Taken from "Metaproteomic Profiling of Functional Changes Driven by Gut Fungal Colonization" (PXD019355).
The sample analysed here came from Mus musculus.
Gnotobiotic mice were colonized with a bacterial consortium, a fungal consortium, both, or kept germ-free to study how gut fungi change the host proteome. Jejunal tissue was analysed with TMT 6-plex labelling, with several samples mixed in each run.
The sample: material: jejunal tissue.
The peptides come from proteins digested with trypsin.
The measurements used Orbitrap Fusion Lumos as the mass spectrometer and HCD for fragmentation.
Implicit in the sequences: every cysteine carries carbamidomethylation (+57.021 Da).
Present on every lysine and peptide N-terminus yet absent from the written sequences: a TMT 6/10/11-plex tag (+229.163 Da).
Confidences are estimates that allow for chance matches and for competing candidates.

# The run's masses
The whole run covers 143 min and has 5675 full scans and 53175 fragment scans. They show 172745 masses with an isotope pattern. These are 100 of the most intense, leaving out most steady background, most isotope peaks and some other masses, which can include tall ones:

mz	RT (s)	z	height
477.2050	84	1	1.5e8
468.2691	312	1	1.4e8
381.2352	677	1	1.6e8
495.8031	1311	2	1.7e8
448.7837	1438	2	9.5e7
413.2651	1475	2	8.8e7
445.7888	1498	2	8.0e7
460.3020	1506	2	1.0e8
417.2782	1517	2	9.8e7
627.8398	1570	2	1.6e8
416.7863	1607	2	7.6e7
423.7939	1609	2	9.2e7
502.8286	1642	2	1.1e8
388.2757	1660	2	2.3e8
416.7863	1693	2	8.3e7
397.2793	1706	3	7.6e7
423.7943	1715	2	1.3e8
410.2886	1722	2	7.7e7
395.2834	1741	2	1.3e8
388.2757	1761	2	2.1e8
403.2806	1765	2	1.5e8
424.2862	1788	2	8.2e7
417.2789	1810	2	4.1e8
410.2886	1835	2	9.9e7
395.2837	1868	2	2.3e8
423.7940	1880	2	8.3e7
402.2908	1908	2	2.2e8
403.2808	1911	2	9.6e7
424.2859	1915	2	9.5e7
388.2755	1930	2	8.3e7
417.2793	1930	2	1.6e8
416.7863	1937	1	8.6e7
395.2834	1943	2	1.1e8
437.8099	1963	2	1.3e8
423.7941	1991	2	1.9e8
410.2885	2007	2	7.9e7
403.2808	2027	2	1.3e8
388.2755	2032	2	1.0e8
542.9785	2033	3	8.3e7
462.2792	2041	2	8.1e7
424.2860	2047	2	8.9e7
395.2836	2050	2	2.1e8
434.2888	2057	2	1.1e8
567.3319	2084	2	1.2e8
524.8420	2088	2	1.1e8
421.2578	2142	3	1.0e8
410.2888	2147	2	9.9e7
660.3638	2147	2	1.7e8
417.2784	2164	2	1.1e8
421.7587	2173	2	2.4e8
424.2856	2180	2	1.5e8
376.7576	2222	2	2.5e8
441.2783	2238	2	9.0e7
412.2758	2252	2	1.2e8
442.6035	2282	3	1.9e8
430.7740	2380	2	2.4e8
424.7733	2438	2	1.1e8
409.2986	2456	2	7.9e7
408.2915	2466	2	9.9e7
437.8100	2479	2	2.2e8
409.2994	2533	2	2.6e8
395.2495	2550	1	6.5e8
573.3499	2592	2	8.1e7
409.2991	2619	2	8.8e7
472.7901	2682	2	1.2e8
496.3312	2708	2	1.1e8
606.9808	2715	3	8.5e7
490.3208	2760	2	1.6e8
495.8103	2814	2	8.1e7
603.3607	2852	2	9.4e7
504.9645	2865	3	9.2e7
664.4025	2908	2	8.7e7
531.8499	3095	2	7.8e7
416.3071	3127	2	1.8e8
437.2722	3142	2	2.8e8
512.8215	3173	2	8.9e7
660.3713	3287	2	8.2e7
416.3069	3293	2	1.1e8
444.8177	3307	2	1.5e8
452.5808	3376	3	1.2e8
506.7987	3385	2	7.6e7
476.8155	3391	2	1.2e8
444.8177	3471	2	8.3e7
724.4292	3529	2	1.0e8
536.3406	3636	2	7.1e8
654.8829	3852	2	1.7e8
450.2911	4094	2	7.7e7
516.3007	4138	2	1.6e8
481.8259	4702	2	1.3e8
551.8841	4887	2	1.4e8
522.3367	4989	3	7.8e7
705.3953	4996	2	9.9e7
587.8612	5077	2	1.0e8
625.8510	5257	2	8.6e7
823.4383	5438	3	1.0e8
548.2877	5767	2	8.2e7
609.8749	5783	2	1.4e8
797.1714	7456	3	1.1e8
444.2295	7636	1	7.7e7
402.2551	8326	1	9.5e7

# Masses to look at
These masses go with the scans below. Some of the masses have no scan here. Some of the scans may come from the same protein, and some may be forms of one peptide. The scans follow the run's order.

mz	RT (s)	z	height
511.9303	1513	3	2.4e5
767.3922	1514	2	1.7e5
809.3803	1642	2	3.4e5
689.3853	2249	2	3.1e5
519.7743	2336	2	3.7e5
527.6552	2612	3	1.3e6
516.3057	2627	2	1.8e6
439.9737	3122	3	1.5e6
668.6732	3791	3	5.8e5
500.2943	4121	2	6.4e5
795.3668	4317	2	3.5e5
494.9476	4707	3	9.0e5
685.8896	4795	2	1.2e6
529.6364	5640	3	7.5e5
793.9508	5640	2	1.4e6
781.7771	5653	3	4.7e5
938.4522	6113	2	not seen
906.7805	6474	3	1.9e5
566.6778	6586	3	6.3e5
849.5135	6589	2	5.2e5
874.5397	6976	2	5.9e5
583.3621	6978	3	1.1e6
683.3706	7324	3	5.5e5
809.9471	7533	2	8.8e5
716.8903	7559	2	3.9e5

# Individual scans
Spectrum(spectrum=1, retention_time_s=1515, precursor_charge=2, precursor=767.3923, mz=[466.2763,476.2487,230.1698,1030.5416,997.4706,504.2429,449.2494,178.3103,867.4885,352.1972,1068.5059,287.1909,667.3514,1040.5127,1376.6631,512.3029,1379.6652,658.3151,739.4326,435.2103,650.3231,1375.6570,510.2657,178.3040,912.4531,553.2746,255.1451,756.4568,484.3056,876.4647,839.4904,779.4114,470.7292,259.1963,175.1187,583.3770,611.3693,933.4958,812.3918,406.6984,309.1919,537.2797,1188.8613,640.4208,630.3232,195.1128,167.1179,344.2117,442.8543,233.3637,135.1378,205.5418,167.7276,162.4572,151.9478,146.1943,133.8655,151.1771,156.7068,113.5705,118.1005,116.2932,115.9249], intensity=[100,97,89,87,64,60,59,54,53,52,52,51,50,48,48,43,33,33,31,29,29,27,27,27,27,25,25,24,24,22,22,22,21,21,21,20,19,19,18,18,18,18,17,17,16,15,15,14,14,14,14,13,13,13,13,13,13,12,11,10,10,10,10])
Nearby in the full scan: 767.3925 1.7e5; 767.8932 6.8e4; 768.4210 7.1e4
Fragment ions: 175.1187 [y1 +R], 466.2763 [y4 +PPP], 779.4114 [y9], 876.4647 [y10 +P], 933.4958 [y11 +G], 1030.5416 [y12 +P], 287.1909 [b1 +G], 344.2117 [b2 +G], 504.2429 [b3 +C], 658.3151 [b5 +PG], 812.3918 [b7 +PG], 997.4706 [b10 +GAG], 1068.5059 [b11 +A], 255.1451 [y2-NH3], 352.1972 [y3-NH3], 449.2494 [y4-NH3], 259.1963 [a1], 476.2487 [a3], 630.3232 [a5], 1040.5127 [a11], 167.1179 [internal PP-CO], 195.1128 [internal PP], 230.1698 [whole tag]
Candidates:
1. GGCPGPGGAGAPPPR	99%
Protein: Phosphatidate cytidylyltransferase 1 (Cds1, P98191)

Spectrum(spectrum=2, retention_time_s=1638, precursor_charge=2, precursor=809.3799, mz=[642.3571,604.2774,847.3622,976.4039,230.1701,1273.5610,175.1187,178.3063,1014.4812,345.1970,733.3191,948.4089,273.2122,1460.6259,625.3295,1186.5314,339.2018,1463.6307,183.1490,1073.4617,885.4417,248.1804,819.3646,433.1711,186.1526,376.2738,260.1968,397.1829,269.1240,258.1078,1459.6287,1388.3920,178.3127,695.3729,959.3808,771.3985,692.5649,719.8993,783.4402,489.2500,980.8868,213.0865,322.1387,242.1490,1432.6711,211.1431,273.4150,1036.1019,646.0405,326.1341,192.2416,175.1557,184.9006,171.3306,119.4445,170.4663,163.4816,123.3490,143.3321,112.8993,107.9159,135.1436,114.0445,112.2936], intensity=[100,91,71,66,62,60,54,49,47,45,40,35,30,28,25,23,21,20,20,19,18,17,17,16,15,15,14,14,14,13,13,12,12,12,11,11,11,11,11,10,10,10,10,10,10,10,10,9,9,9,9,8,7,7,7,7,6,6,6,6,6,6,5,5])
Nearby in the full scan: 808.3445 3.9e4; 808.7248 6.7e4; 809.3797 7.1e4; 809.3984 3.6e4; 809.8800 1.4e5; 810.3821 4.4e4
Fragment ions: 175.1187 [y1 +R], 642.3571 [y5], 771.3985 [y6 +E], 885.4417 [y7 +N], 1014.4812 [y8 +E], 1273.5610 [y11 +SGD], 345.1970 [b1 +D], 489.2500 [b3 +SG], 604.2774 [b4 +D], 733.3191 [b5 +E], 847.3622 [b6 +N], 976.4039 [b7 +E], 1073.4617 [b8 +P], 1186.5314 [b9 +I], 625.3295 [y5-NH3], 959.3808 [b7-NH3], 819.3646 [a6], 948.4089 [a7], 183.1490 [internal PI-CO], 211.1431 [internal PI], 242.1490 [internal IQ], 258.1078 [internal QE], 339.2018 [internal PIQ], 230.1701 [whole tag]
Candidates:
1. DSGDENEPIQER	99%
Protein: Palladin (Palld, Q9ET54)

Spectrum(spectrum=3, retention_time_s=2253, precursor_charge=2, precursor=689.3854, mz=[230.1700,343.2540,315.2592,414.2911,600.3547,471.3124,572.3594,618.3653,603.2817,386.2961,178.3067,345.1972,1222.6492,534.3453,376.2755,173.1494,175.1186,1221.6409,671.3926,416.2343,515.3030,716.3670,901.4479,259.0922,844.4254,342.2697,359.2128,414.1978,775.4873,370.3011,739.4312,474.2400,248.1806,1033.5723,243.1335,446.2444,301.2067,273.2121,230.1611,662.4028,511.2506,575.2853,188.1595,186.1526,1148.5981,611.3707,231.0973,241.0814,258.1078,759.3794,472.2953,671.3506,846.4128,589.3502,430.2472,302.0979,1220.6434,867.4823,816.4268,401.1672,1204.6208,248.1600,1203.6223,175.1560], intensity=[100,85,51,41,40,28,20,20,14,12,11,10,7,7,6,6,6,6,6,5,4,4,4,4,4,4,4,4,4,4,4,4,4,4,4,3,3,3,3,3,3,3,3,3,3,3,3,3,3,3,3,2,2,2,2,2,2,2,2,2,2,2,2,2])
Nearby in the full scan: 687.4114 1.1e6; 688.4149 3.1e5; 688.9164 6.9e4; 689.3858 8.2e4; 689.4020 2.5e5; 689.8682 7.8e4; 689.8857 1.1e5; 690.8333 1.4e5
Fragment ions: 376.2755 [y1 +K], 534.3453 [y3 +GT], 662.4028 [y4 +Q], 775.4873 [y5 +I], 1033.5723 [y7 +EE], 345.1972 [b1 +D], 474.2400 [b2 +E], 603.2817 [b3 +E], 716.3670 [b4 +I], 844.4254 [b5 +Q], 901.4479 [b6 +G], 446.2444 [a2], 575.2853 [a3], 816.4268 [a5], 230.1700 [whole tag]
Candidates:
1. DEEIQGTK	90%
Protein: Palladin (Palld, Q9ET54)

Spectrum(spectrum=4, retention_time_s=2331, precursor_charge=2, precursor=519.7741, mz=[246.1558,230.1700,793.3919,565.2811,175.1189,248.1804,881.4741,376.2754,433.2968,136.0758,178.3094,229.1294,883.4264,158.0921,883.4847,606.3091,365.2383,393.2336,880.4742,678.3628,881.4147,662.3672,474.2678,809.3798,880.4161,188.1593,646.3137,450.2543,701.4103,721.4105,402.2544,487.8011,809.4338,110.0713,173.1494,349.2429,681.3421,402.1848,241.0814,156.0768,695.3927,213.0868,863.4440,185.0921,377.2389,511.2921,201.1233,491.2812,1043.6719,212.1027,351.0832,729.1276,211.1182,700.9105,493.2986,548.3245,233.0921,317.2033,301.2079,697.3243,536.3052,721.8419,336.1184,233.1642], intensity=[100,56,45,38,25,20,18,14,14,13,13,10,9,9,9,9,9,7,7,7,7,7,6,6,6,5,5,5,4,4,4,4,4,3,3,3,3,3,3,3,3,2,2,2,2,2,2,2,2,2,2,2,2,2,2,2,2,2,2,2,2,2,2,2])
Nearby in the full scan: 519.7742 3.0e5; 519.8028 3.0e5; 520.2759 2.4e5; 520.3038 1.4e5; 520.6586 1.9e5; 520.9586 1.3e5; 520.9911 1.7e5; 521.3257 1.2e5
Fragment ions: 175.1189 [y1 +R], 246.1558 [y2 +A], 474.2678 [y4 +LD], 646.3137 [y6 +GD], 393.2336 [b1 +Y], 450.2543 [b2 +G], 565.2811 [b3 +D], 678.3628 [b4 +L], 793.3919 [b5 +D], 158.0921 [y1-NH3], 229.1294 [y2-NH3], 365.2383 [a1], 136.0758 [immonium Y], 230.1700 [whole tag]
Candidates:
1. YGDLDAR	98%
Protein: Phosphatidate cytidylyltransferase 1 (Cds1, P98191)

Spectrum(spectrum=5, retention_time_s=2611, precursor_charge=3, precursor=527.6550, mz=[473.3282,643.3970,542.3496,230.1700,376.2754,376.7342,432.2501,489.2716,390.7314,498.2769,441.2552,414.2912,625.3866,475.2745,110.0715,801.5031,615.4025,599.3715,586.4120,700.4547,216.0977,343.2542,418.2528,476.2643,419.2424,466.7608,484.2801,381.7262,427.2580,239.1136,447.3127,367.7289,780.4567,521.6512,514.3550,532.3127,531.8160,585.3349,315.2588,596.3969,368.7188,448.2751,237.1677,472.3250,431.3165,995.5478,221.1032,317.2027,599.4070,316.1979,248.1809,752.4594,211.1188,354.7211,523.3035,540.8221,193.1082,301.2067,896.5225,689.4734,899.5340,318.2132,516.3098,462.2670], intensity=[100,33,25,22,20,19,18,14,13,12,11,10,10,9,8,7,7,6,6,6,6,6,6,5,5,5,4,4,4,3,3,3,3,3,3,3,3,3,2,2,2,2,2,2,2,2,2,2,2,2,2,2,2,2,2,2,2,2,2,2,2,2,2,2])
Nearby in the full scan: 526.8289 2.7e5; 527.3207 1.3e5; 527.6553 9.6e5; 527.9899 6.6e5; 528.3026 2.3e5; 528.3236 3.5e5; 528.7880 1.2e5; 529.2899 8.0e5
Fragment ions: 376.2754 [y1 +K], 473.3282 [y2 +P], 237.1677 [y2^2], 586.4120 [y3 +I], 700.4547 [y4 +N], 801.5031 [y5 +T], 343.2542 [b1 +L], 414.2912 [b2 +A], 542.3496 [b3 +Q], 643.3970 [b4 +T], 780.4567 [b5 +H], 390.7314 [b5^2], 441.2552 [b6^2 +T], 995.5478 [b7 +N], 498.2769 [b7^2], 625.3866 [b4-H2O], 381.7262 [b5-H2O^2], 432.2501 [b6-H2O^2], 489.2716 [b7-H2O^2], 315.2588 [a1], 514.3550 [a3], 615.4025 [a4], 752.4594 [a5], 521.6512 [parent-H2O^3], 211.1188 [internal TH-CO], 216.0977 [internal TN], 221.1032 [internal TH-H2O], 239.1136 [internal TH], 110.0715 [immonium H], 230.1700 [whole tag]
Candidates:
1. LAQTHTNIPK	99%
Protein: Dipeptidase 1 (Dpep1, P31428)

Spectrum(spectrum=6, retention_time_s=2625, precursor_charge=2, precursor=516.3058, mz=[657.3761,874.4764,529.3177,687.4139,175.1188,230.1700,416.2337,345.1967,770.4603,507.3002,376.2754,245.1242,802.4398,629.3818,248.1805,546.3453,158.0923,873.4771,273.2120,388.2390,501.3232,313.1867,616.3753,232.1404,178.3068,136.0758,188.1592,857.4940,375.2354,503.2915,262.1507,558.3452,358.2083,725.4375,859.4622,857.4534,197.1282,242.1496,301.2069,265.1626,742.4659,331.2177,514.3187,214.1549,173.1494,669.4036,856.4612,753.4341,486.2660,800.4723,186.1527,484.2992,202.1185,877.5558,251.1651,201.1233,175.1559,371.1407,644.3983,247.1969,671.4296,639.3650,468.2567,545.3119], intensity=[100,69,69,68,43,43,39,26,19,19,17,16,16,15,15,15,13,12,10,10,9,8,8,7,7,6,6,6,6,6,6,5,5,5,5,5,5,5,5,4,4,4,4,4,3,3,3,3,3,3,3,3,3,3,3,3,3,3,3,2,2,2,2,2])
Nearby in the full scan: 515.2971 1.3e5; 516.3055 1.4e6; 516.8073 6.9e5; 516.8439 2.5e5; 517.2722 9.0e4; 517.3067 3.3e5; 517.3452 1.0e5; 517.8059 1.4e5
Fragment ions: 175.1188 [y1 +R], 262.1507 [y2 +S], 375.2354 [y3 +I], 503.2915 [y4 +Q], 616.3753 [y5 +L], 687.4139 [y6 +A], 345.1967 [b1 +D], 416.2337 [b2 +A], 529.3177 [b3 +L], 657.3761 [b4 +Q], 770.4603 [b5 +I], 857.4940 [b6 +S], 158.0923 [y1-NH3], 245.1242 [y2-NH3], 358.2083 [y3-NH3], 486.2660 [y4-NH3], 669.4036 [y6-H2O], 639.3650 [b4-H2O], 753.4341 [b5-NH3], 388.2390 [a2], 501.3232 [a3], 629.3818 [a4], 742.4659 [a5], 507.3002 [parent-H2O^2], 201.1233 [internal IS], 214.1549 [internal LQ-CO], 242.1496 [internal LQ], 313.1867 [internal ALQ], 230.1700 [whole tag]
Candidates:
1. DALQISR	99%
Protein: Dipeptidase 1 (Dpep1, P31428) (or a close relative)

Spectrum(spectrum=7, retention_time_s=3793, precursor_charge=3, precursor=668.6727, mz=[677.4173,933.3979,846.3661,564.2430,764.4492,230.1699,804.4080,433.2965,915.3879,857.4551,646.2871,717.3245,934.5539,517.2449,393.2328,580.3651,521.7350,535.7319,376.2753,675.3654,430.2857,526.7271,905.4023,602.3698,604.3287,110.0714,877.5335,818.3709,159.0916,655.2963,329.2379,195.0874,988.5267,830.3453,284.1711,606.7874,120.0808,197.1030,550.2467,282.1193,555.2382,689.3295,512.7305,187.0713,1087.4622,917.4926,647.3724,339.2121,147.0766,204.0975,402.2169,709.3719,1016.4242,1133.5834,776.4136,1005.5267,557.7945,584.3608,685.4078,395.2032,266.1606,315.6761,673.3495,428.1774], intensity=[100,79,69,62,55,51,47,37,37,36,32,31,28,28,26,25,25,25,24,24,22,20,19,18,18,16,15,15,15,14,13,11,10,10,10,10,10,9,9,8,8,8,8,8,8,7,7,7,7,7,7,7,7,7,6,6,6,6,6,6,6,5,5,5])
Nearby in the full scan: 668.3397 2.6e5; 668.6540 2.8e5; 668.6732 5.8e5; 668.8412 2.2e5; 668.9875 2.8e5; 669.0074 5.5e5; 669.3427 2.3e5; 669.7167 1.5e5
Fragment ions: 376.2753 [y1 +K], 433.2965 [y2 +G], 580.3651 [y3 +F], 677.4173 [y4 +P], 339.2121 [y4^2], 764.4492 [y5 +S], 877.5335 [y6 +L], 934.5539 [y7 +G], 402.2169 [b2 +GD], 517.2449 [b3 +D], 646.2871 [b4 +E], 717.3245 [b5 +A], 846.3661 [b6 +E], 933.3979 [b7 +S], 535.7319 [b8^2 +H], 564.2430 [b9^2 +G], 915.3879 [b7-H2O], 526.7271 [b8-H2O^2], 555.2382 [b9-H2O^2], 655.2963 [b11-H2O^2], 689.3295 [a5], 818.3709 [a6], 905.4023 [a7], 195.0874 [internal HG], 282.1193 [internal SHG], 395.2032 [internal SHGL], 110.0714 [immonium H], 120.0808 [immonium F], 230.1699 [whole tag]
Candidates:
1. GDDEAESHGLSPFGK	99%
Protein: Dipeptidase 1 (Dpep1, P31428)

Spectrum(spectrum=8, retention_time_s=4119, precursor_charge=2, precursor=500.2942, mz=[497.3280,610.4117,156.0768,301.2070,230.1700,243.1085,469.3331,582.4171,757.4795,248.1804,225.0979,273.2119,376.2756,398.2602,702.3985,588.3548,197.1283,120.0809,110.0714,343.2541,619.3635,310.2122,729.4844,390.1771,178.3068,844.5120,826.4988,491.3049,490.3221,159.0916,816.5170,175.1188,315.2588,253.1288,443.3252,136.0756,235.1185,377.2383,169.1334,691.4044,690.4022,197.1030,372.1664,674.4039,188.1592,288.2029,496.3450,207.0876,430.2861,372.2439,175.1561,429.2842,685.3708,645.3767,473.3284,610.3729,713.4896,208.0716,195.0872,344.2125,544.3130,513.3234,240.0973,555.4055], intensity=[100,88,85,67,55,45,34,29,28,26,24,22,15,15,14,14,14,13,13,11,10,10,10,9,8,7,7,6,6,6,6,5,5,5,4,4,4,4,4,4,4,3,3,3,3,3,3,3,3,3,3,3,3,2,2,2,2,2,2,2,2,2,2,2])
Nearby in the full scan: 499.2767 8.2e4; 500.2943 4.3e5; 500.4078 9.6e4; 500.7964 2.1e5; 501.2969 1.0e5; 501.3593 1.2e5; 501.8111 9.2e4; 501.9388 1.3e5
Fragment ions: 156.0768 [y1 +H], 243.1085 [y2 +S], 390.1771 [y3 +F], 301.2070 [b1 +A], 398.2602 [b2 +P], 497.3280 [b3 +V], 610.4117 [b4 +I], 757.4795 [b5 +F], 844.5120 [b6 +S], 225.0979 [y2-H2O], 372.1664 [y3-H2O], 826.4988 [b6-H2O], 273.2119 [a1], 469.3331 [a3], 582.4171 [a4], 729.4844 [a5], 816.5170 [a6], 169.1334 [internal PV-CO], 197.1283 [internal PV], 310.2122 [internal PVI], 544.3130 [internal PVIFS], 110.0714 [immonium H], 120.0809 [immonium F], 230.1700 [whole tag]
Candidates:
1. APVIFSH	98%
Protein: Dipeptidase 1 (Dpep1, P31428) (or a close relative)

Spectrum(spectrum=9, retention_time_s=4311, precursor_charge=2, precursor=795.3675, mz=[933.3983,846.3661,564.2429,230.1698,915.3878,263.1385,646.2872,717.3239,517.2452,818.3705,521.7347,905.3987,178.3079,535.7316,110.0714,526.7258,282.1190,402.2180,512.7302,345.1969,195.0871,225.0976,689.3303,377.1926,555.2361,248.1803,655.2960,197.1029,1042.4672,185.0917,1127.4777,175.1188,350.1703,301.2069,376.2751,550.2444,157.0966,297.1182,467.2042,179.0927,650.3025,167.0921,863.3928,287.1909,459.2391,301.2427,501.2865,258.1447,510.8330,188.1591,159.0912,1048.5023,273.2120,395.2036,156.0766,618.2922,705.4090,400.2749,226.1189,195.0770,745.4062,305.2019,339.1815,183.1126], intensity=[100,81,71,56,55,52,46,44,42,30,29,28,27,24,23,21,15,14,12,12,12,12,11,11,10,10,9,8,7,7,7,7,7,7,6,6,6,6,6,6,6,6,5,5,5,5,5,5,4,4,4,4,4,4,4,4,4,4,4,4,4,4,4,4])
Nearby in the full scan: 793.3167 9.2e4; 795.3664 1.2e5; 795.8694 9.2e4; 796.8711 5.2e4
Relative to scan 7, the neutral mass is about 414.28 Da lighter. The peaks in common include scan 7's b2, b3, b4, b5, b6, b7, b8^2 and b9^2. Moved by the same mass: that scan's y4 to 263.1385 (y2 here), y5 to 350.1703 (y3 here).
Fragment ions: 263.1385 [y2 +PF], 350.1703 [y3 +S], 287.1909 [b1 +G], 402.2180 [b2 +D], 517.2452 [b3 +D], 646.2872 [b4 +E], 717.3239 [b5 +A], 846.3661 [b6 +E], 933.3983 [b7 +S], 535.7316 [b8^2 +H], 1127.4777 [b9 +G], 564.2429 [b9^2], 915.3878 [b7-H2O], 526.7258 [b8-H2O^2], 555.2361 [b9-H2O^2], 655.2960 [b11-H2O^2], 618.2922 [a4], 689.3303 [a5], 818.3705 [a6], 905.3987 [a7], 157.0966 [internal SP-CO], 167.0921 [internal HG-CO], 185.0917 [internal SP], 195.0871 [internal HG], 197.1029 [internal SH-CO], 225.0976 [internal SH], 258.1447 [internal GLS], 282.1190 [internal SHG], 395.2036 [internal SHGL], 110.0714 [immonium H], 230.1698 [whole tag]
Candidates:
1. GDDEAESHGLSPF	99%
Protein: Dipeptidase 1 (Dpep1, P31428)

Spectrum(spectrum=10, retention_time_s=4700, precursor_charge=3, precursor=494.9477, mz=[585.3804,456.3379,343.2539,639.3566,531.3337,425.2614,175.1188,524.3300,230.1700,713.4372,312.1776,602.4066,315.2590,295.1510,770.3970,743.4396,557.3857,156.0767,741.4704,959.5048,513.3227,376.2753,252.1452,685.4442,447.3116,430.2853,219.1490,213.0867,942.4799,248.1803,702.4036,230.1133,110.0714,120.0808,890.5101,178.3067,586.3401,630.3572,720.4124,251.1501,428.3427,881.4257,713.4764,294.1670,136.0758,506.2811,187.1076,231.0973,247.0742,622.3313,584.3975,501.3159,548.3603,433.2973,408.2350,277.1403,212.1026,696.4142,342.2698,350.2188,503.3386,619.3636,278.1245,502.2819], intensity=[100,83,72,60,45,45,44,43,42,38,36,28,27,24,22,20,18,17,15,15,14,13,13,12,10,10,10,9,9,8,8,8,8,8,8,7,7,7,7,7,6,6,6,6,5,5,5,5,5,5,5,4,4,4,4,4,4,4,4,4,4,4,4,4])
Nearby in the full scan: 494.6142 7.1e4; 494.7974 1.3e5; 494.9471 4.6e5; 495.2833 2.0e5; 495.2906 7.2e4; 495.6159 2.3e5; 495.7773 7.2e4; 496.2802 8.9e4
Fragment ions: 175.1188 [y1 +R], 312.1776 [y2 +H], 425.2614 [y3 +I], 524.3300 [y4 +V], 639.3566 [y5 +D], 770.3970 [y6 +M], 343.2539 [b1 +I], 456.3379 [b2 +L], 585.3804 [b3 +E], 713.4372 [b4 +Q], 959.5048 [b6 +MD], 294.1670 [y2-H2O], 295.1510 [y2-NH3], 408.2350 [y3-NH3], 622.3313 [y5-NH3], 881.4257 [y7-NH3], 696.4142 [b4-NH3], 942.4799 [b6-NH3], 315.2590 [a1], 428.3427 [a2], 557.3857 [a3], 685.4442 [a4], 247.0742 [internal MD], 251.1501 [internal IH], 350.2188 [internal VIH], 110.0714 [immonium H], 230.1700 [whole tag]
Candidates:
1. ILEQMDVIHR	99%
Protein: Dipeptidase 1 (Dpep1, P31428)

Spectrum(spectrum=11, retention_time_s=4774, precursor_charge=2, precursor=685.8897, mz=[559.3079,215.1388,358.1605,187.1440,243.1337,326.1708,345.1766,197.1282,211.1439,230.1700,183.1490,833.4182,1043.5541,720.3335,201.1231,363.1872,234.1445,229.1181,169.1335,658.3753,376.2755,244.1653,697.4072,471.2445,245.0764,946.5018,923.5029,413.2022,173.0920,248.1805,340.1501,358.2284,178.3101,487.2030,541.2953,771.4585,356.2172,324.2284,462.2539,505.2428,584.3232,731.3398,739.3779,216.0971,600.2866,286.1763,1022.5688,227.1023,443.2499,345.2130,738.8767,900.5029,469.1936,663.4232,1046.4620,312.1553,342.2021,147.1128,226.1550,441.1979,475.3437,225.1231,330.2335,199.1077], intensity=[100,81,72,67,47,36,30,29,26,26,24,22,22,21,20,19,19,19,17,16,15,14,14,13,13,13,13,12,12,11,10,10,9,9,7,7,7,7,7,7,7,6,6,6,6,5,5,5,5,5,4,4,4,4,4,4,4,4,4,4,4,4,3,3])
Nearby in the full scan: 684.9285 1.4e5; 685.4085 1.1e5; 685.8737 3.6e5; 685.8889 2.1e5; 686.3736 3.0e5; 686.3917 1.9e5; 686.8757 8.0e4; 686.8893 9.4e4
Fragment ions: -
Candidates: no confident match

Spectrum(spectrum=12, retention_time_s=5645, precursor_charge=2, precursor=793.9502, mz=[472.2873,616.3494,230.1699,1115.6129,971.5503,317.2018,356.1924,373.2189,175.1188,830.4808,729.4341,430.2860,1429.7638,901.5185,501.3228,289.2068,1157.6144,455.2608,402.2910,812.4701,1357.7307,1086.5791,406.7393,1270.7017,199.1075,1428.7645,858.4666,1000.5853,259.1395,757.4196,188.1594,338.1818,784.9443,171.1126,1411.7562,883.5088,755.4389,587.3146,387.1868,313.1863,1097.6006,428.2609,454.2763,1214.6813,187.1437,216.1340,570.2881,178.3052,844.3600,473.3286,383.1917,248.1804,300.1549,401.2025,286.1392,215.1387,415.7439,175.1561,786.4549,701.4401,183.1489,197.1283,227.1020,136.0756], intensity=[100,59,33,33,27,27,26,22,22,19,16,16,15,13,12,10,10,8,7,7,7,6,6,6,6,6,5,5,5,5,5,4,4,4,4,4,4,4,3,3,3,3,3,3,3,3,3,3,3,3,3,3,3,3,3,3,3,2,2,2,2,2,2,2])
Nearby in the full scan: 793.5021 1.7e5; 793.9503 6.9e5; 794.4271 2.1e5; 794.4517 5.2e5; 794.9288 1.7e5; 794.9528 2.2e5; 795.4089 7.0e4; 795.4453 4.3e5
Fragment ions: 175.1188 [y1 +R], 373.2189 [y3 +PT], 472.2873 [y4 +V], 587.3146 [y5 +D], 757.4196 [y7 +AV], 858.4666 [y8 +T], 971.5503 [y9 +L], 1086.5791 [y10 +D], 1157.6144 [y11 +A], 1270.7017 [y12 +L], 317.2018 [b1 +S], 430.2860 [b2 +L], 501.3228 [b3 +A], 616.3494 [b4 +D], 729.4341 [b5 +L], 830.4808 [b6 +T], 901.5185 [b7 +A], 1000.5853 [b8 +V], 1115.6129 [b9 +D], 1214.6813 [b10 +V], 259.1395 [y2-NH3], 356.1924 [y3-NH3], 454.2763 [y4-H2O], 455.2608 [y4-NH3], 570.2881 [y5-NH3], 812.4701 [b6-H2O], 883.5088 [b7-H2O], 1097.6006 [b9-H2O], 289.2068 [a1], 402.2910 [a2], 473.3286 [a3], 701.4401 [a5], 784.9443 [parent-H2O^2], 171.1126 [internal AV], 187.1437 [internal LT-CO], 197.1283 [internal VP], 199.1075 [internal PT], 215.1387 [internal LT], 286.1392 [internal AVD], 300.1549 [internal LAD], 387.1868 [internal TAVD], 401.2025 [internal ADLT], 230.1699 [whole tag]
Candidates:
1. SLADLTAVDVPTR	99%
Protein: NADH dehydrogenase [ubiquinone] iron-sulfur protein 3, mitochondrial (Ndufs3, Q9DCT2)

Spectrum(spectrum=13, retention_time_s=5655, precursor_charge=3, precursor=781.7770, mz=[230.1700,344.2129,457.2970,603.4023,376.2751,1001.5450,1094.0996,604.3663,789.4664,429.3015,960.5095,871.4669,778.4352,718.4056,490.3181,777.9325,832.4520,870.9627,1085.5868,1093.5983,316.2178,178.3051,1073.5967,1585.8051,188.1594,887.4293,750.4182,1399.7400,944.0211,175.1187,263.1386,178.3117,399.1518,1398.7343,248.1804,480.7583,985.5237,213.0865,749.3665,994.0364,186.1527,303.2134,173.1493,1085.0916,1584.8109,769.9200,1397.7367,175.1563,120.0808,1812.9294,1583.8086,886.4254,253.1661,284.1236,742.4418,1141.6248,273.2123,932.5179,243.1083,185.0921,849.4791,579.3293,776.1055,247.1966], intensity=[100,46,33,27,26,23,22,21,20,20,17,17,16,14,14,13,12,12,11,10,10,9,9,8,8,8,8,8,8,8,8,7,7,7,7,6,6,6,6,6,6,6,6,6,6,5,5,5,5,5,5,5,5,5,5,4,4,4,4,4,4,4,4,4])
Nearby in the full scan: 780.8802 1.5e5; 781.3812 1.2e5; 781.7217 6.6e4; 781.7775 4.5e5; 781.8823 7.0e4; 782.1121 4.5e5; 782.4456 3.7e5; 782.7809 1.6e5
Fragment ions: 376.2751 [y1 +K], 490.3181 [y2 +N], 603.4023 [y3 +L], 789.4664 [y5 +AD], 1001.5450 [y7 +PD], 579.3293 [y8^2 +R], 944.0211 [y14^2], 344.2129 [b1 +N], 457.2970 [b2 +L], 604.3663 [b3 +F], 718.4056 [b4 +N], 832.4520 [b5 +N], 960.5095 [b6 +Q], 1073.5967 [b7 +L], 777.9325 [b11^2], 870.9627 [b13^2 +AD], 316.2178 [a1], 429.3015 [a2], 932.5179 [a6], 776.1055 [parent-NH3^3], 185.0921 [internal PD-CO], 213.0865 [internal PD], 243.1083 [internal NQ], 284.1236 [internal PDA], 399.1518 [internal PDAD], 120.0808 [immonium F], 230.1700 [whole tag], 778.4352 [b11^2 iso1], 871.4669 [b13^2 iso1]
Candidates:
1. NLFNNQLLRPDADLNK	99%
Protein: Dipeptidase 1 (Dpep1, P31428)

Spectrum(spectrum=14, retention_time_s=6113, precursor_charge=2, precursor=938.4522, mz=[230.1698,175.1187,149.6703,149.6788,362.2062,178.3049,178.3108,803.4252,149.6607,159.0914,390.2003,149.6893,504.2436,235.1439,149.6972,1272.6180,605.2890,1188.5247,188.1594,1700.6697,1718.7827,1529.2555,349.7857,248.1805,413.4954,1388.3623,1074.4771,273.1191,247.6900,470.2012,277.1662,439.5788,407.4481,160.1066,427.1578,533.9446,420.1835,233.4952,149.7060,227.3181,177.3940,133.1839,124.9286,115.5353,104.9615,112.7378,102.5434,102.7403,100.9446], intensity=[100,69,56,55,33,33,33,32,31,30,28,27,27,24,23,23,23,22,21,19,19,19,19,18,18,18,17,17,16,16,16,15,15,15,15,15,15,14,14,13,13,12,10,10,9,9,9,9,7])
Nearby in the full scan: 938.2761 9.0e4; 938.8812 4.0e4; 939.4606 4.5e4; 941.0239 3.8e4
Fragment ions: 175.1187 [y1 +R], 390.2003 [b1 +C], 504.2436 [b2 +N], 605.2890 [b3 +T], 1074.4771 [b7], 1188.5247 [b8 +N], 273.1191 [y2-NH3], 362.2062 [a1], 470.2012 [internal PWAD], 159.0914 [immonium W], 230.1698 [whole tag]
Candidates:
1. CNTPWADNWLVDR	99%
Protein: Dipeptidase 1 (Dpep1, P31428)

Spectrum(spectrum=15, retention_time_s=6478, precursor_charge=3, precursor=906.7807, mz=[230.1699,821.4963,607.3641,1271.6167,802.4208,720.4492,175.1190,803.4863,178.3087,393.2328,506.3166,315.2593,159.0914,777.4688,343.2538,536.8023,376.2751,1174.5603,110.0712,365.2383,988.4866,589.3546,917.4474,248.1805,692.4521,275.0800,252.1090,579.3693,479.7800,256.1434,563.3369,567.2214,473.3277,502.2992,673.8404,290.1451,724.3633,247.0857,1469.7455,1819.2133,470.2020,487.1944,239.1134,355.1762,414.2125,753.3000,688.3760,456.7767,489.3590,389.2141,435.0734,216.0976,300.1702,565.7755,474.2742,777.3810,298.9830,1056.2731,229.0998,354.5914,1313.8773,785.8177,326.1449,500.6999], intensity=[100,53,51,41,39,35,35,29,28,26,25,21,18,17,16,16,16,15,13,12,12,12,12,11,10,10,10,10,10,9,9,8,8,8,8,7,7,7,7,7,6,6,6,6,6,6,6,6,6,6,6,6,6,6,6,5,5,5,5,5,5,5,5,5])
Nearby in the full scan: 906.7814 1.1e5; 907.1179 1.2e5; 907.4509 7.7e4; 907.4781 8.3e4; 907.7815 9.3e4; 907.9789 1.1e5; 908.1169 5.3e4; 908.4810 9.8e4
Fragment ions: 175.1190 [y1 +R], 290.1451 [y2 +D], 389.2141 [y3 +V], 502.2992 [y4 +L], 688.3760 [y5 +W], 802.4208 [y6 +N], 917.4474 [y7 +D], 988.4866 [y8 +A], 1174.5603 [y9 +W], 1271.6167 [y10 +P], 393.2328 [b1 +Y], 506.3166 [b2 +L], 607.3641 [b3 +T], 720.4492 [b4 +L], 821.4963 [b5 +T], 479.7800 [b6^2 +H], 536.8023 [b7^2 +N], 673.8404 [b9^2 +CN], 724.3633 [b10^2 +T], 589.3546 [b3-H2O], 803.4863 [b5-H2O], 365.2383 [a1], 579.3693 [a3], 692.4521 [a4], 216.0976 [internal NT], 239.1134 [internal TH], 247.0857 [internal NC-CO], 252.1090 [internal HN], 275.0800 [internal NC], 300.1702 [internal WL], 355.1762 [internal PWA], 414.2125 [internal NWL], 470.2020 [internal PWAD], 487.1944 [internal WADN], 110.0712 [immonium H], 159.0914 [immonium W], 230.1699 [whole tag]
Candidates:
1. YLTLTHNCNTPWADNWLVDR	99%
Protein: Dipeptidase 1 (Dpep1, P31428)

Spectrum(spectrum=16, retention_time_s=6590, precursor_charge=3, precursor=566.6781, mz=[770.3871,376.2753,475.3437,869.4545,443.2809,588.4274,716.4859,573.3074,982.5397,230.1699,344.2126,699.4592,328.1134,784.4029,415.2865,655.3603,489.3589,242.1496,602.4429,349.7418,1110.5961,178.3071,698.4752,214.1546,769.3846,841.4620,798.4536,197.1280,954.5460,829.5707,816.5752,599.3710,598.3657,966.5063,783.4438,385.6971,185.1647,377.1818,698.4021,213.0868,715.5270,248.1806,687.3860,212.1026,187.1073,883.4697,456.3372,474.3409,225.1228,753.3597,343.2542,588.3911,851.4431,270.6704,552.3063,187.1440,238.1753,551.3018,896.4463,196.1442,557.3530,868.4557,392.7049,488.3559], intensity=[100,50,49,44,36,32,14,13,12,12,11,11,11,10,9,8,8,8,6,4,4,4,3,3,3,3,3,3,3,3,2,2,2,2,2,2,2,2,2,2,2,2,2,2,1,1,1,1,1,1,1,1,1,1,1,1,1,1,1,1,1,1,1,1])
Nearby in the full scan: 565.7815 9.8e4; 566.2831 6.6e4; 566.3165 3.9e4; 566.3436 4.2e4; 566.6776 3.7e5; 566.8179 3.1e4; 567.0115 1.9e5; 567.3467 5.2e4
Fragment ions: 376.2753 [y1 +K], 475.3437 [y2 +V], 238.1753 [y2^2], 588.4274 [y3 +L], 716.4859 [y4 +Q], 829.5707 [y5 +L], 415.2865 [y5^2], 344.2126 [b1 +N], 443.2809 [b2 +V], 655.3603 [b4 +PD], 770.3871 [b5 +D], 869.4545 [b6 +V], 982.5397 [b7 +L], 1110.5961 [b8 +Q], 698.4752 [y4-H2O], 699.4592 [y4-NH3], 753.3597 [b5-NH3], 851.4431 [b6-H2O], 841.4620 [a6], 954.5460 [a7], 197.1280 [internal VP], 213.0868 [internal PD], 214.1546 [internal LQ-CO], 242.1496 [internal LQ], 328.1134 [internal PDD], 230.1699 [whole tag]
Candidates:
1. NVPDDVLQLVK	99%
Protein: Dipeptidase 1 (Dpep1, P31428)

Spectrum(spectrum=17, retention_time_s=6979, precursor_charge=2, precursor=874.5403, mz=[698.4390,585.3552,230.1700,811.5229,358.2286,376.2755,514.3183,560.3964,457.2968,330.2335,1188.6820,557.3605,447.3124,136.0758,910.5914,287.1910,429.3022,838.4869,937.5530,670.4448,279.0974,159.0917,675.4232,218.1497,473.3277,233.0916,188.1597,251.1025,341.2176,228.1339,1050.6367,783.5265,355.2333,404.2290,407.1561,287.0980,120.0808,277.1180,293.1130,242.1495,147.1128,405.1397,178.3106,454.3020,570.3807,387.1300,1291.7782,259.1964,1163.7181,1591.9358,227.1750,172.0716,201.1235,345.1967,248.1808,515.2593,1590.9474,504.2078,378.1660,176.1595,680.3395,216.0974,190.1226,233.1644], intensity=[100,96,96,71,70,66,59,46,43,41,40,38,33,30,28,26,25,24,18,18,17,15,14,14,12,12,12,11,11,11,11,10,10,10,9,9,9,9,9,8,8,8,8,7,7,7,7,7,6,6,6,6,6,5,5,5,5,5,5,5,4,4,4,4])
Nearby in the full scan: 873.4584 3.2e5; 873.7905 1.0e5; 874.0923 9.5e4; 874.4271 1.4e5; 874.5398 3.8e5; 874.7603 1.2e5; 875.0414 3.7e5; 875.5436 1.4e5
Fragment ions: 376.2755 [y1 +K], 447.3124 [y2 +A], 560.3964 [y3 +I], 675.4232 [y4 +D], 838.4869 [y5 +Y], 937.5530 [y6 +V], 1050.6367 [y7 +L], 1163.7181 [y8 +L], 1291.7782 [y10 +GA], 287.1910 [b1 +G], 358.2286 [b2 +A], 457.2968 [b3 +V], 514.3183 [b4 +G], 585.3552 [b5 +A], 698.4390 [b6 +L], 811.5229 [b7 +L], 910.5914 [b8 +V], 1188.6820 [b10 +YD], 259.1964 [a1], 330.2335 [a2], 429.3022 [a3], 557.3605 [a5], 670.4448 [a6], 783.5265 [a7], 227.1750 [internal LL], 228.1339 [internal AVG], 242.1495 [internal GAL], 251.1025 [internal YD-CO], 279.0974 [internal YD], 341.2176 [internal VGAL], 355.2333 [internal GALL], 378.1660 [internal VYD], 136.0758 [immonium Y], 230.1700 [whole tag]
Candidates:
1. GAVGALLVYDIAK	99%
Protein: Ras-related protein Rab-11B (Rab11b, P46638) (or a close relative)

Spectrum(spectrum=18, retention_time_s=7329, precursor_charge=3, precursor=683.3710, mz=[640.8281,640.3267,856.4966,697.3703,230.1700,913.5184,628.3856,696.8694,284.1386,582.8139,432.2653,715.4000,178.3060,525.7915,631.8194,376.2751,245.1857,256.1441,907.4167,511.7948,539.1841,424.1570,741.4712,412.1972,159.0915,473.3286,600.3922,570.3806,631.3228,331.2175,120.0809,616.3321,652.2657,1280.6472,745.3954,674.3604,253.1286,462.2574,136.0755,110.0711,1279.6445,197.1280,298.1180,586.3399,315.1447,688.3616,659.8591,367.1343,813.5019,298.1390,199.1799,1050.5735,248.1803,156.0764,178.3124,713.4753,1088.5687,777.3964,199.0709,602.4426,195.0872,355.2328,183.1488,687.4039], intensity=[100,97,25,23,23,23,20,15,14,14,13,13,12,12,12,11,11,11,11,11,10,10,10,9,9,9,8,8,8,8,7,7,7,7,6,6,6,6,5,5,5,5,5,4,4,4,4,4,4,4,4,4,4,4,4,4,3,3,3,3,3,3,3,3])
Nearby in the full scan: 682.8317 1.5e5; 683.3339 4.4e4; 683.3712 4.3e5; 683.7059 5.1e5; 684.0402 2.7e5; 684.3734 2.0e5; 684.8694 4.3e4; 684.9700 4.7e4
Fragment ions: 245.1857 [y2 +LL], 331.2175 [b1 +T], 432.2653 [b2 +T], 628.3856 [b4 +PV], 741.4712 [b5 +I], 856.4966 [b6 +D], 913.5184 [b7 +G], 1050.5735 [b8 +H], 525.7915 [b8^2], 582.8139 [b9^2 +N], 1279.6445 [b10 +D], 640.3267 [b10^2], 696.8694 [b11^2 +L], 745.3954 [b12^2 +P], 355.2328 [y3-H2O], 631.3228 [b10-H2O^2], 631.8194 [b10-NH3^2], 688.3616 [b11-NH3^2], 600.3922 [a4], 713.4753 [a5], 195.0872 [internal GH], 197.1280 [internal PV], 256.1441 [internal PW-CO], 284.1386 [internal PW], 315.1447 [internal WQ], 367.1343 [internal HND], 412.1972 [internal PWQ], 424.1570 [internal DGHN], 110.0711 [immonium H], 159.0915 [immonium W], 230.1700 [whole tag], 640.8281 [b10^2 iso1], 697.3703 [b11^2 iso1], 1280.6472 [b10 iso1]
Candidates:
1. TTPVIDGHNDLPWQLL	99%
Protein: Dipeptidase 1 (Dpep1, P31428)

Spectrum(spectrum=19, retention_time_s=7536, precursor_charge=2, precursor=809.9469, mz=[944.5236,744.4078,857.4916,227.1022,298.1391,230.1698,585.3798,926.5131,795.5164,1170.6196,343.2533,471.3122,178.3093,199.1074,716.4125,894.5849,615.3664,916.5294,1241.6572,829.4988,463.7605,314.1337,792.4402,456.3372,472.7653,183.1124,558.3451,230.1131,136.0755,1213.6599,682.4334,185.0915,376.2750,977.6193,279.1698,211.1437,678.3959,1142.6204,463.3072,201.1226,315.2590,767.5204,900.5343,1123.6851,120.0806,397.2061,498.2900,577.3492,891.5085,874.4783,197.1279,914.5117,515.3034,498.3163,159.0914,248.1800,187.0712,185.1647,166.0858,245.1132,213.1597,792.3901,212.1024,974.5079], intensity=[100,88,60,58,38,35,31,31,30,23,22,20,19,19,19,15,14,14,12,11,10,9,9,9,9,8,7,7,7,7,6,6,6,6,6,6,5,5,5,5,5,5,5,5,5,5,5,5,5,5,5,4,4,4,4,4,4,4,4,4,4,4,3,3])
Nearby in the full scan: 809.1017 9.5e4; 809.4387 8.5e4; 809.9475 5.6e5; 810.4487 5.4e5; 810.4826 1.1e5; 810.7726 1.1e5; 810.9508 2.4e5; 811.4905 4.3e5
Fragment ions: 166.0858 [y1 +F], 279.1698 [y2 +L], 343.2533 [b1 +L], 471.3122 [b2 +Q], 558.3451 [b3 +S], 615.3664 [b4 +G], 744.4078 [b5 +E], 857.4916 [b6 +L], 944.5236 [b7 +S], 1170.6196 [b9 +PE], 1241.6572 [b10 +A], 926.5131 [b7-H2O], 315.2590 [a1], 716.4125 [a5], 829.4988 [a6], 916.5294 [a7], 1142.6204 [a9], 1213.6599 [a10], 183.1124 [internal LS-H2O], 185.0915 [internal SP], 185.1647 [internal VL-CO], 187.0712 [internal GE], 199.1074 [internal PE-CO], 201.1226 [internal LS], 213.1597 [internal VL], 227.1022 [internal PE], 298.1391 [internal PEA], 314.1337 [internal SPE], 397.2061 [internal PEAV], 120.0806 [immonium F], 230.1698 [whole tag]
Candidates:
1. LQSGELSPEAVLF	99%
Protein: Fatty-acid amide hydrolase 1 (Faah, O08914)

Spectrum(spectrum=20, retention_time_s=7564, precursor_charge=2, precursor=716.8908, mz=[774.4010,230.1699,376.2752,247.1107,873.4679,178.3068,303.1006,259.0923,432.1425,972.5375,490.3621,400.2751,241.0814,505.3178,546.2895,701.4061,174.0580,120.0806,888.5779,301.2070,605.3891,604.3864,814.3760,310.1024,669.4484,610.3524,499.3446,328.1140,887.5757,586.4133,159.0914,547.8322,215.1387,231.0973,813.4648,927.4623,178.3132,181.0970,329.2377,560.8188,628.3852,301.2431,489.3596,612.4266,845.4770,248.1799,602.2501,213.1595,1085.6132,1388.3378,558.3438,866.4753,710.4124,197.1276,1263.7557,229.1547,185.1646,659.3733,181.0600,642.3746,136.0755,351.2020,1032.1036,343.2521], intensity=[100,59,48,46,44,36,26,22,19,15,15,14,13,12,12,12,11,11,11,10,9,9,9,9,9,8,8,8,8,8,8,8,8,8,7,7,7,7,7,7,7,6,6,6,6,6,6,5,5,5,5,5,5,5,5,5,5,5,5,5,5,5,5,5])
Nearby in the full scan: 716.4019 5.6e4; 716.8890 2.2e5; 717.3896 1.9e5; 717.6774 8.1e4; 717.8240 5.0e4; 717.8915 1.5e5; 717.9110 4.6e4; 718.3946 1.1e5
Fragment ions: 247.1107 [y2 +PM], 301.2070 [b1 +A], 546.2895 [b3 +MN], 659.3733 [b4 +L], 774.4010 [b5 +D], 873.4679 [b6 +V], 972.5375 [b7 +V], 1085.6132 [b8 +L], 845.4770 [a6], 230.1699 [whole tag]
Candidates:
1. AMNLDVVLTPM	99%
Protein: Fatty-acid amide hydrolase 1 (Faah, O08914)

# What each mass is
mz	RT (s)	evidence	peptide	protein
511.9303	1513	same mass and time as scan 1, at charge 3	GGCPGPGGAGAPPPR	Cds1
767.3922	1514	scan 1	GGCPGPGGAGAPPPR	Cds1
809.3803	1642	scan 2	DSGDENEPIQER	Palld
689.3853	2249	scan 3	DEEIQGTK	Palld
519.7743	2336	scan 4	YGDLDAR	Cds1
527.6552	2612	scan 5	LAQTHTNIPK	Dpep1
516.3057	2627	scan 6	DALQISR	Dpep1 (or a close relative)
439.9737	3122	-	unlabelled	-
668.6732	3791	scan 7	GDDEAESHGLSPFGK	Dpep1
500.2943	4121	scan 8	APVIFSH	Dpep1 (or a close relative)
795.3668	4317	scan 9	GDDEAESHGLSPF	Dpep1
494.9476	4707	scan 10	ILEQMDVIHR	Dpep1
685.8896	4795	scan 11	unlabelled	-
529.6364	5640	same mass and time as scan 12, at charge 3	SLADLTAVDVPTR	Ndufs3
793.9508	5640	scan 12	SLADLTAVDVPTR	Ndufs3
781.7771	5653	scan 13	NLFNNQLLRPDADLNK	Dpep1
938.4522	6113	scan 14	CNTPWADNWLVDR	Dpep1
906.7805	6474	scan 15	YLTLTHNCNTPWADNWLVDR	Dpep1
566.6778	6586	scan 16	NVPDDVLQLVK	Dpep1
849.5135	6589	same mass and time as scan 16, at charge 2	NVPDDVLQLVK	Dpep1
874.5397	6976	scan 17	GAVGALLVYDIAK	Rab11b (or a close relative)
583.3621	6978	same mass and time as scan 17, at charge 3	GAVGALLVYDIAK	Rab11b (or a close relative)
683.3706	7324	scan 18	TTPVIDGHNDLPWQLL	Dpep1
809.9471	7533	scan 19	LQSGELSPEAVLF	Faah
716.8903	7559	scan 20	AMNLDVVLTPM	Faah

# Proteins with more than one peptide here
- Scans 1 and 4: 2 peptides of Phosphatidate cytidylyltransferase 1 (Cds1, P98191). These scans cover residues 8-22 and 47-53 of its 461 residues.
- Scans 2 and 3: 2 peptides of Palladin (Palld, Q9ET54). These scans cover residues 902-909 and 1145-1156 of its 1408 residues.
- Scans 5, 6, 7, 8, 9, 10, 13, 14, 15, 16 and 18: 11 peptides of Dipeptidase 1 (Dpep1, P31428). These scans cover residues 29-70, 98-107, 163-197, 222-235 and 247-257 of its 410 residues. 2 of the peptides could also come from a close relative.
- Scans 19 and 20: 2 peptides of Fatty-acid amide hydrolase 1 (Faah, O08914). These scans cover residues 86-98 and 464-474 of its 579 residues.